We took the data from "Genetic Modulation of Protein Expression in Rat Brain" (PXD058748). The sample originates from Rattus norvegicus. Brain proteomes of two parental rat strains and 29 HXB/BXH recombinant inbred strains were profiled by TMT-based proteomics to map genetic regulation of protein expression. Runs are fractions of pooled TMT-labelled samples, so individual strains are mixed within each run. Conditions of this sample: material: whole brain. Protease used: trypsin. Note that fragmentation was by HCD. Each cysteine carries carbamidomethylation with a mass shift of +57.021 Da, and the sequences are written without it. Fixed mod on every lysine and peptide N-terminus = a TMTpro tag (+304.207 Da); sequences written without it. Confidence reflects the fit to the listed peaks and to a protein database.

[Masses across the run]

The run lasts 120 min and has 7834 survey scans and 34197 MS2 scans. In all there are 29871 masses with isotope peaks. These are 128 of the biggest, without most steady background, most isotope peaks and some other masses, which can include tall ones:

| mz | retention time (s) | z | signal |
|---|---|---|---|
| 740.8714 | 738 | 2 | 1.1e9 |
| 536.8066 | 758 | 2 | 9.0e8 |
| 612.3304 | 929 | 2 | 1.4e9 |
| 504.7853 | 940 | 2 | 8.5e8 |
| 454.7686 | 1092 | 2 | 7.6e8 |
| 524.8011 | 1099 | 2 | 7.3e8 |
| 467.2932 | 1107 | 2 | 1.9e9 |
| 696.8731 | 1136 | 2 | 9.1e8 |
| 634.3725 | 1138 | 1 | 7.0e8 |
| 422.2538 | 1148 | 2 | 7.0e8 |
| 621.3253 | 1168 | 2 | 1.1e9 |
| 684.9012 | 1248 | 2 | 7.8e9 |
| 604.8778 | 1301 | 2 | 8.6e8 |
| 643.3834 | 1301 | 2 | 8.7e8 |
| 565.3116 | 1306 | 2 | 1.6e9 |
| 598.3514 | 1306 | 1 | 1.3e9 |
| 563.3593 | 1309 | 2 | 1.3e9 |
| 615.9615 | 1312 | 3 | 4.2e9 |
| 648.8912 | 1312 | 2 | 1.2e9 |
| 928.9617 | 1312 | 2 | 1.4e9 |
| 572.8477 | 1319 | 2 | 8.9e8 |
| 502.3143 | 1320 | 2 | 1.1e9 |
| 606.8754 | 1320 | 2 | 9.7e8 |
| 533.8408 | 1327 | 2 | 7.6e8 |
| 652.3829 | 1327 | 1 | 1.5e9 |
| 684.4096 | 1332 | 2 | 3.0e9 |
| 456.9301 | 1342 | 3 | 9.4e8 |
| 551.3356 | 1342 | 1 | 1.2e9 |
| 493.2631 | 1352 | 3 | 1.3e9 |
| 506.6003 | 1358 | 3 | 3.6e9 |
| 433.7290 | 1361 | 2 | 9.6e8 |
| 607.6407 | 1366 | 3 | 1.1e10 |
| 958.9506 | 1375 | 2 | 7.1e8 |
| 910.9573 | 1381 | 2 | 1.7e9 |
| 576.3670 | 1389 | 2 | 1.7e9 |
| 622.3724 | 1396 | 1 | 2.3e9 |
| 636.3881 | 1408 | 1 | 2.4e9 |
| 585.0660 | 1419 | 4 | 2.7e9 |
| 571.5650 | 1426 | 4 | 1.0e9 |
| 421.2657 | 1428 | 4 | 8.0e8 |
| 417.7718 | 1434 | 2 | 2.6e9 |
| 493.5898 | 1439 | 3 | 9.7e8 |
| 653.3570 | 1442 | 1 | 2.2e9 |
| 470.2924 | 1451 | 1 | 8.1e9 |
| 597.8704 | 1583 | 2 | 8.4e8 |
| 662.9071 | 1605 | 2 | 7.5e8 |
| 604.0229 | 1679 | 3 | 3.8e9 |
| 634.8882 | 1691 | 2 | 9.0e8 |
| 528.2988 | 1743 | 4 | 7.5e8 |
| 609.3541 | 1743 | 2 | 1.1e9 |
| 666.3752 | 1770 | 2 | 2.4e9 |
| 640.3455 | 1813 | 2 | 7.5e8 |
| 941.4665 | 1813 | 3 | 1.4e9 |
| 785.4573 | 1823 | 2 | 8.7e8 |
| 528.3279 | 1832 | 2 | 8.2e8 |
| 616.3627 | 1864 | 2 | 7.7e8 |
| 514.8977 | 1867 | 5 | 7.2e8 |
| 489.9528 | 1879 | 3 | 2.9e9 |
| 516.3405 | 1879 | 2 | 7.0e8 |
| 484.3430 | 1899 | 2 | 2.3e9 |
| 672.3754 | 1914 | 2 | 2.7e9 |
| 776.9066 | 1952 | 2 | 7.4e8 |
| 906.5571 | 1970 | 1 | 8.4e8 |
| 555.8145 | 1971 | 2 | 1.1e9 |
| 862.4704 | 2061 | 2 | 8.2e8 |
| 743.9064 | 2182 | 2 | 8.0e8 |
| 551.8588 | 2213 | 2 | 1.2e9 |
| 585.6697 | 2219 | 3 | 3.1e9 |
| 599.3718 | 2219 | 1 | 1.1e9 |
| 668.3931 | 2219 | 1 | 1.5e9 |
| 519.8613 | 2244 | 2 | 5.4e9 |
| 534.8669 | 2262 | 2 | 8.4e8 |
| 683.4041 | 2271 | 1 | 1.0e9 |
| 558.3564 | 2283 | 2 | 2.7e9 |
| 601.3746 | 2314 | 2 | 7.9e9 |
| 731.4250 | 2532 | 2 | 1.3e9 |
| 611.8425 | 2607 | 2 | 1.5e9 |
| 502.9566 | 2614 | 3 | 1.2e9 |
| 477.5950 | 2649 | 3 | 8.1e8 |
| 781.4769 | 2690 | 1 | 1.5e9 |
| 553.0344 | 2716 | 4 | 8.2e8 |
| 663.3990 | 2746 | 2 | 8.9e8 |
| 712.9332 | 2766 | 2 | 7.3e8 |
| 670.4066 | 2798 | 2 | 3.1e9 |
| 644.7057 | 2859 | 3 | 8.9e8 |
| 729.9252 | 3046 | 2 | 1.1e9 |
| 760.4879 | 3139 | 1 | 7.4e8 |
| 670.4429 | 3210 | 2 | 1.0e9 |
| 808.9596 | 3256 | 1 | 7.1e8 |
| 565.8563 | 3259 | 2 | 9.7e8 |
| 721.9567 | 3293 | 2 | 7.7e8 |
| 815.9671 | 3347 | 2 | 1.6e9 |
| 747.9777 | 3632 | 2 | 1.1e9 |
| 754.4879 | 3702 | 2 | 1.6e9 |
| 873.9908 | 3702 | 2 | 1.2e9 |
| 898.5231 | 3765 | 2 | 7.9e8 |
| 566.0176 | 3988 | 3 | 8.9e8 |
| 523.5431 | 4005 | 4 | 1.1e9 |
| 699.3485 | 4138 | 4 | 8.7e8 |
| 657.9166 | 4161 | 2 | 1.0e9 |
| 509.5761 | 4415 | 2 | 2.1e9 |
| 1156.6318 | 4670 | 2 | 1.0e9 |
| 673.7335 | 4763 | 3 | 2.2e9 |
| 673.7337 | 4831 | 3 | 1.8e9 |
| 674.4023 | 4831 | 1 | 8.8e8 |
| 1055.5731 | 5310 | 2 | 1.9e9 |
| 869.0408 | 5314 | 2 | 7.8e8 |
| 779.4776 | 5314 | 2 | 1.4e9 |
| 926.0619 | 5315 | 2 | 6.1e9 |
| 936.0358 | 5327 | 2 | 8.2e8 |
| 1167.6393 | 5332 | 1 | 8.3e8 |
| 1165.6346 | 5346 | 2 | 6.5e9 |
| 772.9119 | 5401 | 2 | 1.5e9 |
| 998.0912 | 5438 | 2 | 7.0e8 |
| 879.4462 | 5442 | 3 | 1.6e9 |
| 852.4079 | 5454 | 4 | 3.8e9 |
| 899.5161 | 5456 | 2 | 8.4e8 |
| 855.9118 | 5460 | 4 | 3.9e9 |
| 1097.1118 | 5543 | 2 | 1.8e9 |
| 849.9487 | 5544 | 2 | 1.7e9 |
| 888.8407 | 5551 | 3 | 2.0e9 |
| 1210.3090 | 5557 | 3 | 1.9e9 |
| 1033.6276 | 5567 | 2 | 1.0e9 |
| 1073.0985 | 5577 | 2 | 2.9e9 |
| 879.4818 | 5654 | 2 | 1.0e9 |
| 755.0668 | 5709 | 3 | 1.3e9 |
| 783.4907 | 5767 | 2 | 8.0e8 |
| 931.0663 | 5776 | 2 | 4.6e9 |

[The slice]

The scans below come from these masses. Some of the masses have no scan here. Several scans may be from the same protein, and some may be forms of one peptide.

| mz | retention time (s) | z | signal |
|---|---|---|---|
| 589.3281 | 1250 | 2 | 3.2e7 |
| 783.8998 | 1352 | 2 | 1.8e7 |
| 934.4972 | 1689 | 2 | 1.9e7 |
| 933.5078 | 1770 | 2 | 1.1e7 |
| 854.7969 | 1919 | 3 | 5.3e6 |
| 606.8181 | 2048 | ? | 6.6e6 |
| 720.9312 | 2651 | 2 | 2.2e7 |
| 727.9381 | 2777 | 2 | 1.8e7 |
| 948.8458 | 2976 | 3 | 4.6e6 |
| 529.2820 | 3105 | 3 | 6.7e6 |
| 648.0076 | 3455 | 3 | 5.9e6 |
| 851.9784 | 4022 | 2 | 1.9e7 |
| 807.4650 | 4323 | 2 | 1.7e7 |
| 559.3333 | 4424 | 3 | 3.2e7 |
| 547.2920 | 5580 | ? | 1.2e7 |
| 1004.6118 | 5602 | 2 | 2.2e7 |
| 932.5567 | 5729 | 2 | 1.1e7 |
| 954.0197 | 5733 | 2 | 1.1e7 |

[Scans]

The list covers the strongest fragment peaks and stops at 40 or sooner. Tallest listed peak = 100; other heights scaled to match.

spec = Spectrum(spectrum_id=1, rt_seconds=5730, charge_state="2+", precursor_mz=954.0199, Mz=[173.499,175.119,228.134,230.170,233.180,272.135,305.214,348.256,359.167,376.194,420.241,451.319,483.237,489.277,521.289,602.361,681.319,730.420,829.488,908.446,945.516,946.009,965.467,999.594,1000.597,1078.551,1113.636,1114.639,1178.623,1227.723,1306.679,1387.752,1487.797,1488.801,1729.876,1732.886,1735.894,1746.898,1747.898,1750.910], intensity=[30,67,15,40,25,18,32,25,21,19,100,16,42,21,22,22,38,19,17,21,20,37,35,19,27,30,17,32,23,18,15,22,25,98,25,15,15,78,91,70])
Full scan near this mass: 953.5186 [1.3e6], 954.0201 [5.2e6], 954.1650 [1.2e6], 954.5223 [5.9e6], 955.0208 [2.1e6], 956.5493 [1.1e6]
Peak labels:
y1 +R: 175.12
y3 +SN: 376.19
y4 +L: 489.28
y5 +L: 602.36
y6 +Q: 730.42
y7 +V: 829.49
y9 +GL: 999.59
y10 +N: 1113.64
y13 +TCL: 1487.80
b1 +D: 420.24
b2 +T: 521.29
b3 +C: 681.32
b5 +LN: 908.45
b6 +G: 965.47
b7 +L: 1078.55
y2-NH3: 272.14
y3-NH3: 359.17
internal LN: 228.13
tag ion: 305.21
Leading candidate: DTCLNGLVQLLSNR, probability 99%
Source protein: AP-3 complex subunit beta (Ap3b2, A0ABK0LE23)

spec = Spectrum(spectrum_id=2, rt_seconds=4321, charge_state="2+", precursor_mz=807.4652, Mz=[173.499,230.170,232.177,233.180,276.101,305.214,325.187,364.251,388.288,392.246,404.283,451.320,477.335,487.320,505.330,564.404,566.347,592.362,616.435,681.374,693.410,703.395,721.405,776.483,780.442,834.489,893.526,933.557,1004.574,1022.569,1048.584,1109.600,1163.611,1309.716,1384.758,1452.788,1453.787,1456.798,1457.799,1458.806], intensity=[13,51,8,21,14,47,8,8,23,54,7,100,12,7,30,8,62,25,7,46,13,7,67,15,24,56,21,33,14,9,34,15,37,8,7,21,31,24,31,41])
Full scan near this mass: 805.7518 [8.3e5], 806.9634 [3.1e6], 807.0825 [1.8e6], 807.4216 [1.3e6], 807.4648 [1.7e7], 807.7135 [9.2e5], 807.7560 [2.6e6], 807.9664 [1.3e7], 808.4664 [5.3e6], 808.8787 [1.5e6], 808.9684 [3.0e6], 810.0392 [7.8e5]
Peak labels:
y1 +K: 451.32
y2 +D: 566.35
y3 +D: 681.37
y4 +V: 780.44
y5 +L: 893.53
y6 +E: 1022.57
y7 +S: 1109.60
b1 +S: 392.25
b2 +L: 505.33
b3 +S: 592.36
b4 +E: 721.41
b5 +L: 834.49
b6 +V: 933.56
b7 +D: 1048.58
b8 +D: 1163.61
b2-H2O: 487.32
b4-H2O: 703.40
a1: 364.25
a2: 477.34
a4: 693.41
tag ion: 305.21
Leading candidate: SLSELVDDK, probability 99%
Source protein: Pleckstrin and Sec7 domain containing 2 (Psd2, A0ABK0L6K1)

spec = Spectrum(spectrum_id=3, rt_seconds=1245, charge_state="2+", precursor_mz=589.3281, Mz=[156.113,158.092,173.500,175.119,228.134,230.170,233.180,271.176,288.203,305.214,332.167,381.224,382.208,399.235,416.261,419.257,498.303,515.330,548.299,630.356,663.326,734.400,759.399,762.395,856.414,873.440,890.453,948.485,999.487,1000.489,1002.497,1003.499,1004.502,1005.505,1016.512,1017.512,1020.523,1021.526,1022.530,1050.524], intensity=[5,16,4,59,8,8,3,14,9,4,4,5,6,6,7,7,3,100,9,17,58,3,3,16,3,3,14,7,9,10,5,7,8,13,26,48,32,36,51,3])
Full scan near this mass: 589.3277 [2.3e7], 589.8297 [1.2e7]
Peak labels:
y1 +R: 175.12
y2 +L: 288.20
y3 +Q: 416.26
y4 +V: 515.33
y5 +D: 630.36
y6 +E: 759.40
b1 +N: 419.26
b2 +E: 548.30
b3 +D: 663.33
b4 +V: 762.40
b5 +Q: 890.45
y1-NH3: 158.09
y2-NH3: 271.18
y3-NH3: 399.24
y4-NH3: 498.30
a4: 734.40
internal VQ: 228.13
tag ion: 305.21
Leading candidate: NEDVQLR, probability 99%
Source protein: Protein phosphatase 2 scaffold subunit A alpha (Ppp2r1a, A0ABK0M661)

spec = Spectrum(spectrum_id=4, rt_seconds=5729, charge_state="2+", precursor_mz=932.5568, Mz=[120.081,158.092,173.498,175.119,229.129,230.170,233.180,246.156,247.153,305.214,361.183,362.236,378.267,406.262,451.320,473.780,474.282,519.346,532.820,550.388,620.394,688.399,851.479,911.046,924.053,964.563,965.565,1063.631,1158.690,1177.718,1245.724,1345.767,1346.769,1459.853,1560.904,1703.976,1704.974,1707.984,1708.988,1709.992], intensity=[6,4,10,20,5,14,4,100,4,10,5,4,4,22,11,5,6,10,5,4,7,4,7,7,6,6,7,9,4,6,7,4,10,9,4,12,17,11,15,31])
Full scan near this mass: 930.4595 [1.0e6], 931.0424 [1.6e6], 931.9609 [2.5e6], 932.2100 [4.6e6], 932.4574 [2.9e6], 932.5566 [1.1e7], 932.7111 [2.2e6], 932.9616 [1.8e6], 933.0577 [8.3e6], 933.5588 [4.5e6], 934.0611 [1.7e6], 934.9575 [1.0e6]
Peak labels:
y1 +R: 175.12
y2 +A: 246.16
y3 +D: 361.18
y6 +LTL: 688.40
y13: 1345.77
b1 +T: 406.26
b2 +L: 519.35
b3 +T: 620.39
b6 +SGS: 851.48
b7 +L: 964.56
b8 +V: 1063.63
y1-NH3: 158.09
y2-NH3: 229.13
a1: 378.27
tag ion: 305.21
b7+i: 965.57
Leading candidate: TLTSGSLVLLTLDAR, probability 99%
Source protein: AP-3 complex subunit beta (Ap3b2, A0ABK0LE23)

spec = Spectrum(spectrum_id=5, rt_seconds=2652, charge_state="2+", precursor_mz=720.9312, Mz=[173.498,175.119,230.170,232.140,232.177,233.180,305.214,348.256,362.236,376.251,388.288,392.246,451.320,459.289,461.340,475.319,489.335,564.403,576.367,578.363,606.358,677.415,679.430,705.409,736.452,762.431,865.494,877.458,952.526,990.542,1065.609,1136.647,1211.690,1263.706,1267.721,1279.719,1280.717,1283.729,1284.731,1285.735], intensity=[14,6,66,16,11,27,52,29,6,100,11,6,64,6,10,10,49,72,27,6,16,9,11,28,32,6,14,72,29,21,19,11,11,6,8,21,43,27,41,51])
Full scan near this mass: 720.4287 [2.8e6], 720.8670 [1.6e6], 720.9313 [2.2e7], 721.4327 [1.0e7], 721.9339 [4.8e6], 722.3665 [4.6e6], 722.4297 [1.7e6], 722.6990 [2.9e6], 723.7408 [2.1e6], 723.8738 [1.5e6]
Peak labels:
y1 +K: 451.32
y2 +L: 564.40
y3 +D: 679.43
y4 +G: 736.45
y5 +E: 865.49
y6 +S: 952.53
y7 +L: 1065.61
b1 +A: 376.25
b2 +L: 489.34
b3 +S: 576.37
b4 +E: 705.41
b5 +G: 762.43
b6 +D: 877.46
b7 +L: 990.54
a1: 348.26
a2: 461.34
a4: 677.42
tag ion: 305.21
Leading candidate: ALSEGDLK, probability 99%
Source protein: Pleckstrin and Sec7 domain containing 2 (Psd2, A0ABK0L6K1)

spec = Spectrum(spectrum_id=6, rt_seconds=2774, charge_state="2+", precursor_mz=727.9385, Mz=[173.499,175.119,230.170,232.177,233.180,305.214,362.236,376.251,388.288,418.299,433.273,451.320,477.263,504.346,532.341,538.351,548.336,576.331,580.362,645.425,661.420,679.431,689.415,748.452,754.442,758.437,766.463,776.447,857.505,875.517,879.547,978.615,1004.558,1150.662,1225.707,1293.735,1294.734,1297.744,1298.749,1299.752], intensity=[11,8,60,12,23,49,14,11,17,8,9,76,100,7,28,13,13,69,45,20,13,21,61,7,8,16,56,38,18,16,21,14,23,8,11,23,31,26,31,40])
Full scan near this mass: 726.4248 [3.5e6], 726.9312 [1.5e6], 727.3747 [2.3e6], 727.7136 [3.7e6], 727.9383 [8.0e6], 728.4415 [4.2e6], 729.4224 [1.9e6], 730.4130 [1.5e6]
Peak labels:
y1 +K: 451.32
y2 +E: 580.36
y3 +V: 679.43
y4 +S: 766.46
y5 +I: 879.55
y6 +V: 978.62
b1 +G: 362.24
b2 +D: 477.26
b3 +V: 576.33
b4 +I: 689.42
b5 +S: 776.45
b6 +V: 875.52
b7 +E: 1004.56
y3-H2O: 661.42
y4-H2O: 748.45
b5-H2O: 758.44
b6-H2O: 857.51
a3: 548.34
tag ion: 305.21
Leading candidate: GDVISVEK, probability 99%
Source protein: Integrin-linked kinase-associated serine/threonine phosphatase 2C (Ilkap, Q9Z1Z6)

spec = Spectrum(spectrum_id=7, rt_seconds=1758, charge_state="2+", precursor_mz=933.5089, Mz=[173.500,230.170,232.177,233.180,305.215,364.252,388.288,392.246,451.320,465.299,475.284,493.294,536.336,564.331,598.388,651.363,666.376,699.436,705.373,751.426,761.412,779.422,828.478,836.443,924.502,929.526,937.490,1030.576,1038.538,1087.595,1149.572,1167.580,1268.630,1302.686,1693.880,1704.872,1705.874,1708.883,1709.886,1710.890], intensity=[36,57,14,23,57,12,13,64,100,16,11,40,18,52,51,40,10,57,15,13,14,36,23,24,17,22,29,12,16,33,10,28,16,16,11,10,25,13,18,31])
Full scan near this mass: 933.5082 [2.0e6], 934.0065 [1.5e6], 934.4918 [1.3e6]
Peak labels:
y1 +K: 451.32
y2 +F: 598.39
y3 +T: 699.44
y4 +E: 828.48
y5 +T: 929.53
y6 +T: 1030.58
y7 +G: 1087.60
y9 +SQ: 1302.69
b1 +S: 392.25
b2 +T: 493.29
b3 +A: 564.33
b4 +S: 651.36
b5 +Q: 779.42
b6 +G: 836.44
b7 +T: 937.49
b8 +T: 1038.54
b9 +E: 1167.58
b10 +T: 1268.63
b2-H2O: 475.28
b5-H2O: 761.41
b9-H2O: 1149.57
a1: 364.25
a2: 465.30
a3: 536.34
a5: 751.43
prec-H2O²⁺: 924.50
tag ion: 305.22
Leading candidate: STASQGTTETFK, probability 99%
Source protein: NAC alpha domain containing (Nacad, A0ABK0L8A8)

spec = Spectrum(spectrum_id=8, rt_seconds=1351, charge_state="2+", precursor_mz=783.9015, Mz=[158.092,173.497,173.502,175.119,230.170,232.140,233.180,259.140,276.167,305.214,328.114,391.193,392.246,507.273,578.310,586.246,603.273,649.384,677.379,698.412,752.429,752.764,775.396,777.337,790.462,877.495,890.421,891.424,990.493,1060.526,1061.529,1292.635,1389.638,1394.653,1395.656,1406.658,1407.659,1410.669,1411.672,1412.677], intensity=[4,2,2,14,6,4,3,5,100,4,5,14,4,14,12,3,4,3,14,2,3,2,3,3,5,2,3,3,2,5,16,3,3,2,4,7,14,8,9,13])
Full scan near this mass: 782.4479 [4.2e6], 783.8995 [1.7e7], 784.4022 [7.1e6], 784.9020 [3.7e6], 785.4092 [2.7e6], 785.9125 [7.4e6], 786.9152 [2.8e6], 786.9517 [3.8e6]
Peak labels:
y1 +R: 175.12
y2 +T: 276.17
y3 +D: 391.19
y5 +PD: 603.27
y7 +SS: 777.34
y8 +I: 890.42
y10 +AV: 1060.53
b1 +S: 392.25
b2 +D: 507.27
b3 +A: 578.31
b4 +V: 677.38
b5 +I: 790.46
b6 +S: 877.50
y1-NH3: 158.09
y2-NH3: 259.14
y5-NH3: 586.25
a4: 649.38
internal PDD: 328.11
tag ion: 305.21
Leading candidate: SDAVISSPDDTR, probability 99%
Source protein: Coiled-coil domain-containing protein 91 (Ccdc91, Q6AY97)

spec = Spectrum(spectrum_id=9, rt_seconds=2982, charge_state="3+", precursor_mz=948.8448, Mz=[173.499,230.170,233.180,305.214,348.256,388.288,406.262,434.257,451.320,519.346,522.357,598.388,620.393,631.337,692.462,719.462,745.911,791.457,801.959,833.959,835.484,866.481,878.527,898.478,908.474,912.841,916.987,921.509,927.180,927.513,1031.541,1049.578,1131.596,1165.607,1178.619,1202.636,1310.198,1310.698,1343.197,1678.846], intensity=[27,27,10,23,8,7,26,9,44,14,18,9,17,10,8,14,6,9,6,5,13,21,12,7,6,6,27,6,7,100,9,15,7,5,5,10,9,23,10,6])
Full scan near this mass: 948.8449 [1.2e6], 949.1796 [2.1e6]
Peak labels:
y1 +K: 451.32
y2 +A: 522.36
y4 +GL: 692.46
y13²⁺: 833.96
y14²⁺ +E: 898.48
b1 +T: 406.26
b2 +I: 519.35
b3 +T: 620.39
b4 +V: 719.46
b7 +SQD: 1049.58
b8 +E: 1178.62
b11²⁺ +GVR: 745.91
y13-CH4SO²⁺: 801.96
y14-CH4SO²⁺: 866.48
prec-CH4SO³⁺: 927.51
tag ion: 305.21
Leading candidate: TITVSQDEGVRPSTTM(+15.99)EGLAK, probability 99%
Source protein: 3-ketoacyl-CoA thiolase A, peroxisomal (Acaa1a, P21775) (or a close relative)

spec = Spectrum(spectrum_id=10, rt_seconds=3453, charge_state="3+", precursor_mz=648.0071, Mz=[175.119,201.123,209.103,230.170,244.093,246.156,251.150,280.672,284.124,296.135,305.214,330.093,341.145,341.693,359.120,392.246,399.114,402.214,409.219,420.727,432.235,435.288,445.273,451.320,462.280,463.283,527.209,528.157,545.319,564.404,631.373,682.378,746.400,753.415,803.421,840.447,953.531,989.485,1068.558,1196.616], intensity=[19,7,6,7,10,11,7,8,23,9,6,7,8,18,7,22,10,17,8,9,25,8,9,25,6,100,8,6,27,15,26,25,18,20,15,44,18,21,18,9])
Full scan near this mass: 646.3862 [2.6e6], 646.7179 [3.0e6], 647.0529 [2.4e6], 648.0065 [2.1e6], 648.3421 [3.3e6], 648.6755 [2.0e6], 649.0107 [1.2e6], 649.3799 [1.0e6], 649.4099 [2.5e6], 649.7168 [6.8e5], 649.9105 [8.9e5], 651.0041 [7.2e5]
Peak labels:
y1 +R: 175.12
y2 +A: 246.16
y3 +W: 432.24
y4 +L: 545.32
y5 +H: 682.38
y5²⁺: 341.69
y6 +A: 753.42
y7 +S: 840.45
y7²⁺: 420.73
y8 +L: 953.53
y9 +D: 1068.56
y11 +GA: 1196.62
b1 +S: 392.25
b2 +A: 463.28
b4 +PA: 631.37
b5 +D: 746.40
b6 +G: 803.42
b8 +AD: 989.49
b2-H2O: 445.27
a2: 435.29
internal LS: 201.12
internal AH: 209.10
internal ADG: 244.09
internal HL: 251.15
internal PAD: 284.12
internal SAH: 296.14
internal PADG: 341.15
internal DGAD: 359.12
internal LSAH: 409.22
internal PADGAD: 527.21
tag ion: 305.21
Leading candidate: SAPADGADLSAHLWAR, probability 99%
Source protein: 5'-nucleotidase domain-containing protein 2 (Nt5dc2, Q6Q0N3)

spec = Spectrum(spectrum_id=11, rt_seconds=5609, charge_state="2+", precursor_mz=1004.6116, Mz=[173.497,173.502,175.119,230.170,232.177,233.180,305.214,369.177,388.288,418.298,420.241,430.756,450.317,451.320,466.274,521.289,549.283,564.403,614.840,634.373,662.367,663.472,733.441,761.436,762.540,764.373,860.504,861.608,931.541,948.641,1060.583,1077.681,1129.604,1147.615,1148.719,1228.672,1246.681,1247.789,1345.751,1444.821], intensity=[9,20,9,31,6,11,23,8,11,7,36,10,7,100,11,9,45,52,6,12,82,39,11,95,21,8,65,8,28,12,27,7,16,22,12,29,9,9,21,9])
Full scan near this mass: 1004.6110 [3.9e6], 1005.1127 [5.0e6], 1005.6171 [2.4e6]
Peak labels:
y1 +K: 451.32
y2 +I: 564.40
y3 +V: 663.47
y4 +V: 762.54
y5 +V: 861.61
y6 +S: 948.64
y7 +E: 1077.68
y8 +A: 1148.72
y9 +V: 1247.79
b1 +D: 420.24
b2 +E: 549.28
b3 +L: 662.37
b4 +V: 761.44
b5 +V: 860.50
b6 +A: 931.54
b7 +E: 1060.58
b8 +S: 1147.62
b9 +V: 1246.68
b10 +V: 1345.75
b11 +V: 1444.82
b8-H2O: 1129.60
b9-H2O: 1228.67
a2: 521.29
a3: 634.37
a4: 733.44
tag ion: 305.21
Leading candidate: DELVVAESVVVIK, probability 90% / DEIVVAESVVVIK, probability 10%
Leucine and isoleucine cannot be told apart here.
Source protein: AP-3 complex subunit beta (Ap3b2, A0ABK0LE23)

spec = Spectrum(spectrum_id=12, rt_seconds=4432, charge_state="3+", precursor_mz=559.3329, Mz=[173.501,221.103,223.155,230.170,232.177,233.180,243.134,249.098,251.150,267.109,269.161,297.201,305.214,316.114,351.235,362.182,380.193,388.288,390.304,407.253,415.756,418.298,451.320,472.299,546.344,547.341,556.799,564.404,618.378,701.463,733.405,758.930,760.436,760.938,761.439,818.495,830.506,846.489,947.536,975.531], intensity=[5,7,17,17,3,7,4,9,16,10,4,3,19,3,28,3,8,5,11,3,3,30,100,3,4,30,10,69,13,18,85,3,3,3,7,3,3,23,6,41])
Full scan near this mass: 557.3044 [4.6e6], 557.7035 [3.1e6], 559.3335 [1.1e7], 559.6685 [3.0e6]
Peak labels:
y1 +K: 451.32
y2 +L: 564.40
y3 +H: 701.46
y3²⁺: 351.24
y4 +E: 830.51
y4²⁺: 415.76
y5²⁺ +L: 472.30
b1 +I: 418.30
b2 +E: 547.34
b3 +A: 618.38
b4 +D: 733.41
b5 +L: 846.49
b6 +E: 975.53
b7²⁺ +H: 556.80
a1: 390.30
a5: 818.50
a6: 947.54
internal HL-CO: 223.16
internal LE: 243.13
internal EH-H2O: 249.10
internal HL: 251.15
internal EH: 267.11
internal EAD: 316.11
internal LEH-H2O: 362.18
internal LEH: 380.19
tag ion: 305.21
Leading candidate: IEADLEHLK, probability 99%
Source protein: Rho guanine nucleotide exchange factor 12 (Arhgef12, Q5BMA6)

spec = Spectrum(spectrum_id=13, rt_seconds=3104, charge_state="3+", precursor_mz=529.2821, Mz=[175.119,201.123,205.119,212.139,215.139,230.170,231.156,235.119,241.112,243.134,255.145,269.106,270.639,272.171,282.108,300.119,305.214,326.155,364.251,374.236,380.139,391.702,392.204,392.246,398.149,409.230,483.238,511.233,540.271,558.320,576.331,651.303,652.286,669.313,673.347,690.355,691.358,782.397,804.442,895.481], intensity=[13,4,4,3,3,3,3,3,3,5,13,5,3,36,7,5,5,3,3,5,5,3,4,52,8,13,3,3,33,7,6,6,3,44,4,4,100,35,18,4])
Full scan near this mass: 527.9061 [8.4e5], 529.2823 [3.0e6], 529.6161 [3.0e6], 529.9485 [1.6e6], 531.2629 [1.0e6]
Peak labels:
y1 +R: 175.12
y2 +P: 272.17
y3 +H: 409.23
y3²⁺: 205.12
y4 +M: 540.27
y4²⁺: 270.64
y5 +E: 669.31
y6 +L: 782.40
y6²⁺: 391.70
y7 +I: 895.48
b1 +S: 392.25
b3 +PS: 576.33
b4 +D: 691.36
b5 +I: 804.44
y2-NH3: 255.15
y3-NH3: 392.20
y5-H2O: 651.30
y5-NH3: 652.29
y5-H2O²⁺: 326.16
b3-H2O: 558.32
b4-H2O: 673.35
a1: 364.25
internal LE-CO: 215.14
internal HP: 235.12
internal MH-CO: 241.11
internal LE: 243.13
internal MH: 269.11
internal PSD-H2O: 282.11
internal PSD: 300.12
internal EMH-H2O: 380.14
internal EMH: 398.15
internal LEMH: 511.23
tag ion: 305.21
Leading candidate: SPSDILEMHPR, probability 99%
Source protein: Selenoprotein I (Selenoi, B4F7D7)

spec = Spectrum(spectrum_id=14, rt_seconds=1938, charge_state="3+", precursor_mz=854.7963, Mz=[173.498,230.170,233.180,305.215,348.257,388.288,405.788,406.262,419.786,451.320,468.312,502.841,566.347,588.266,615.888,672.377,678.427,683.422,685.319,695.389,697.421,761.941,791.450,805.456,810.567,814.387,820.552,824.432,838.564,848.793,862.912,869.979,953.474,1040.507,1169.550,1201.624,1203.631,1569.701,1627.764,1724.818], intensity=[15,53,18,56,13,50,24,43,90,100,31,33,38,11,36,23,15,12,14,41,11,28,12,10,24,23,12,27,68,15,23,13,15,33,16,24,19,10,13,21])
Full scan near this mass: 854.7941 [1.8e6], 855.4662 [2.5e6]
Peak labels:
y1 +K: 451.32
y2 +D: 566.35
y3 +E: 695.39
y4 +E: 824.43
y5 +E: 953.47
y6 +S: 1040.51
y7 +E: 1169.55
y11: 1627.76
y11²⁺: 814.39
y12 +P: 1724.82
y12²⁺: 862.91
b1 +T: 406.26
b2 +K: 838.56
b2²⁺: 419.79
b3²⁺ +P: 468.31
b6²⁺ +PPT: 615.89
b7²⁺ +Y: 697.42
b8²⁺ +E: 761.94
b9²⁺ +S: 805.46
b10²⁺ +E: 869.98
b2-H2O: 820.55
a2: 810.57
prec-H2O³⁺: 848.79
internal PPTYE: 588.27
internal PPPTYE: 685.32
tag ion: 305.22
Leading candidate: TKPPPTYESEEEDK, probability 99%
Source protein: Bromodomain containing 4 (Brd4, D3ZGX8)

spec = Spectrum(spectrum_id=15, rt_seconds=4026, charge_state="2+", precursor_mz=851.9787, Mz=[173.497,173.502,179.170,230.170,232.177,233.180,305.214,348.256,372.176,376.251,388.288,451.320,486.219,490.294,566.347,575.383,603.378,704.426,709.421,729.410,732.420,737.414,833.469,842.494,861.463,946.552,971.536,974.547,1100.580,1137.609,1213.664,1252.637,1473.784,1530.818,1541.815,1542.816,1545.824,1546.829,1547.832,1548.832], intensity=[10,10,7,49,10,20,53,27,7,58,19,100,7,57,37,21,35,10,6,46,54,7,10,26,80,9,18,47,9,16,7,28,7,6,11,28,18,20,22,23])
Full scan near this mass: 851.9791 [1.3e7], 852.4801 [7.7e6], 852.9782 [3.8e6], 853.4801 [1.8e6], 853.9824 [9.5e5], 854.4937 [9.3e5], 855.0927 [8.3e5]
Peak labels:
y1 +K: 451.32
y2 +D: 566.35
y3 +Y: 729.41
y4 +L: 842.49
y5 +E: 971.54
y6 +E: 1100.58
y7 +L: 1213.66
b1 +A: 376.25
b2 +N: 490.29
b3 +L: 603.38
b4 +E: 732.42
b5 +E: 861.46
b6 +L: 974.55
b7 +Y: 1137.61
b8 +D: 1252.64
a1: 348.26
a3: 575.38
a4: 704.43
a5: 833.47
a6: 946.55
internal LEE: 372.18
internal NLEE: 486.22
tag ion: 305.21
Leading candidate: ANLEELYDK, probability 99%
Source protein: DUF155 domain-containing protein (Rmnd1, Q1W176)

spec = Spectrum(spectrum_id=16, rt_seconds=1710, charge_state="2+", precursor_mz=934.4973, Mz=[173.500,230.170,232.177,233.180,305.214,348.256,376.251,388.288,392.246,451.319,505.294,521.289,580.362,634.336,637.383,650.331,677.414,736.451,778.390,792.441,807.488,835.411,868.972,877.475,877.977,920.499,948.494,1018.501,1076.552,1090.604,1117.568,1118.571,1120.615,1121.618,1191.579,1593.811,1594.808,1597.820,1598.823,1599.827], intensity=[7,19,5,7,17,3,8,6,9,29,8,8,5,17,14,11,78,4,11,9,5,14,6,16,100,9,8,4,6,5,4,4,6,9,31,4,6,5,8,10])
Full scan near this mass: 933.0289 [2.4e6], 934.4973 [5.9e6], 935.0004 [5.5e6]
Peak labels:
y1 +K: 451.32
y2 +E: 580.36
y3 +P: 677.41
y4 +D: 792.44
y5 +Q: 920.50
y7 +GL: 1090.60
b1 +S: 392.25
b2 +E: 521.29
b3 +E: 650.33
b4 +Q: 778.39
b5 +G: 835.41
b6 +L: 948.49
b7 +Q: 1076.55
b8 +D: 1191.58
tag ion: 305.21
Leading candidate: SEEQGLQDPEK, probability 99%
Source protein: RCG51505, isoform CRA_a (Palm3, A6IYB5)

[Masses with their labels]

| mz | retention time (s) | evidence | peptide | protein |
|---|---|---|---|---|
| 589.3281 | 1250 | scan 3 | NEDVQLR | Ppp2r1a |
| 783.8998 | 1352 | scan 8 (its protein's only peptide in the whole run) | SDAVISSPDDTR | Ccdc91 (rests on one peptide) |
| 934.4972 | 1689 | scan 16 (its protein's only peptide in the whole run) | SEEQGLQDPEK | Palm3 (rests on one peptide) |
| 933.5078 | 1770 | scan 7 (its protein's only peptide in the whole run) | STASQGTTETFK | Nacad (rests on one peptide) |
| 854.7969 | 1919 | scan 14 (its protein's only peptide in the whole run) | TKPPPTYESEEEDK | Brd4 (rests on one peptide) |
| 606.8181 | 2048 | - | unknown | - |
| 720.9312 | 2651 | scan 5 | ALSEGDLK | Psd2 |
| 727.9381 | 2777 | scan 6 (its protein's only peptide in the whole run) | GDVISVEK | Ilkap (rests on one peptide) |
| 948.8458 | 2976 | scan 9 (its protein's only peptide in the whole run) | TITVSQDEGVRPSTTM(+15.99)EGLAK | Acaa1a (or a close relative) (rests on one peptide) |
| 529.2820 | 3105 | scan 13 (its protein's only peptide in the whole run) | SPSDILEMHPR | Selenoi (rests on one peptide) |
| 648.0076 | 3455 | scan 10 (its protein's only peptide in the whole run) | SAPADGADLSAHLWAR | Nt5dc2 (rests on one peptide) |
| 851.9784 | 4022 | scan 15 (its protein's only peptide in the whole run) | ANLEELYDK | Rmnd1 (rests on one peptide) |
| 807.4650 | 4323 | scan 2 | SLSELVDDK | Psd2 |
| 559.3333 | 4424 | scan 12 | IEADLEHLK | Arhgef12 |
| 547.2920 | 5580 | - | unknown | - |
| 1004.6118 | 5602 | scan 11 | DELVVAESVVVIK | Ap3b2 |
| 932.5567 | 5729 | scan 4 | TLTSGSLVLLTLDAR | Ap3b2 |
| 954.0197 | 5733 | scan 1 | DTCLNGLVQLLSNR | Ap3b2 |

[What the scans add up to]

- Scans 1, 4 and 11: 3 peptides of AP-3 complex subunit beta (Ap3b2, A0ABK0LE23). These scans cover residues 488-514 and 1081-1095 of its 1125 residues.
- Scans 2 and 5: 2 peptides of Pleckstrin and Sec7 domain containing 2 (Psd2, A0ABK0L6K1). These scans cover residues 536-544 and 623-630 of its 833 residues.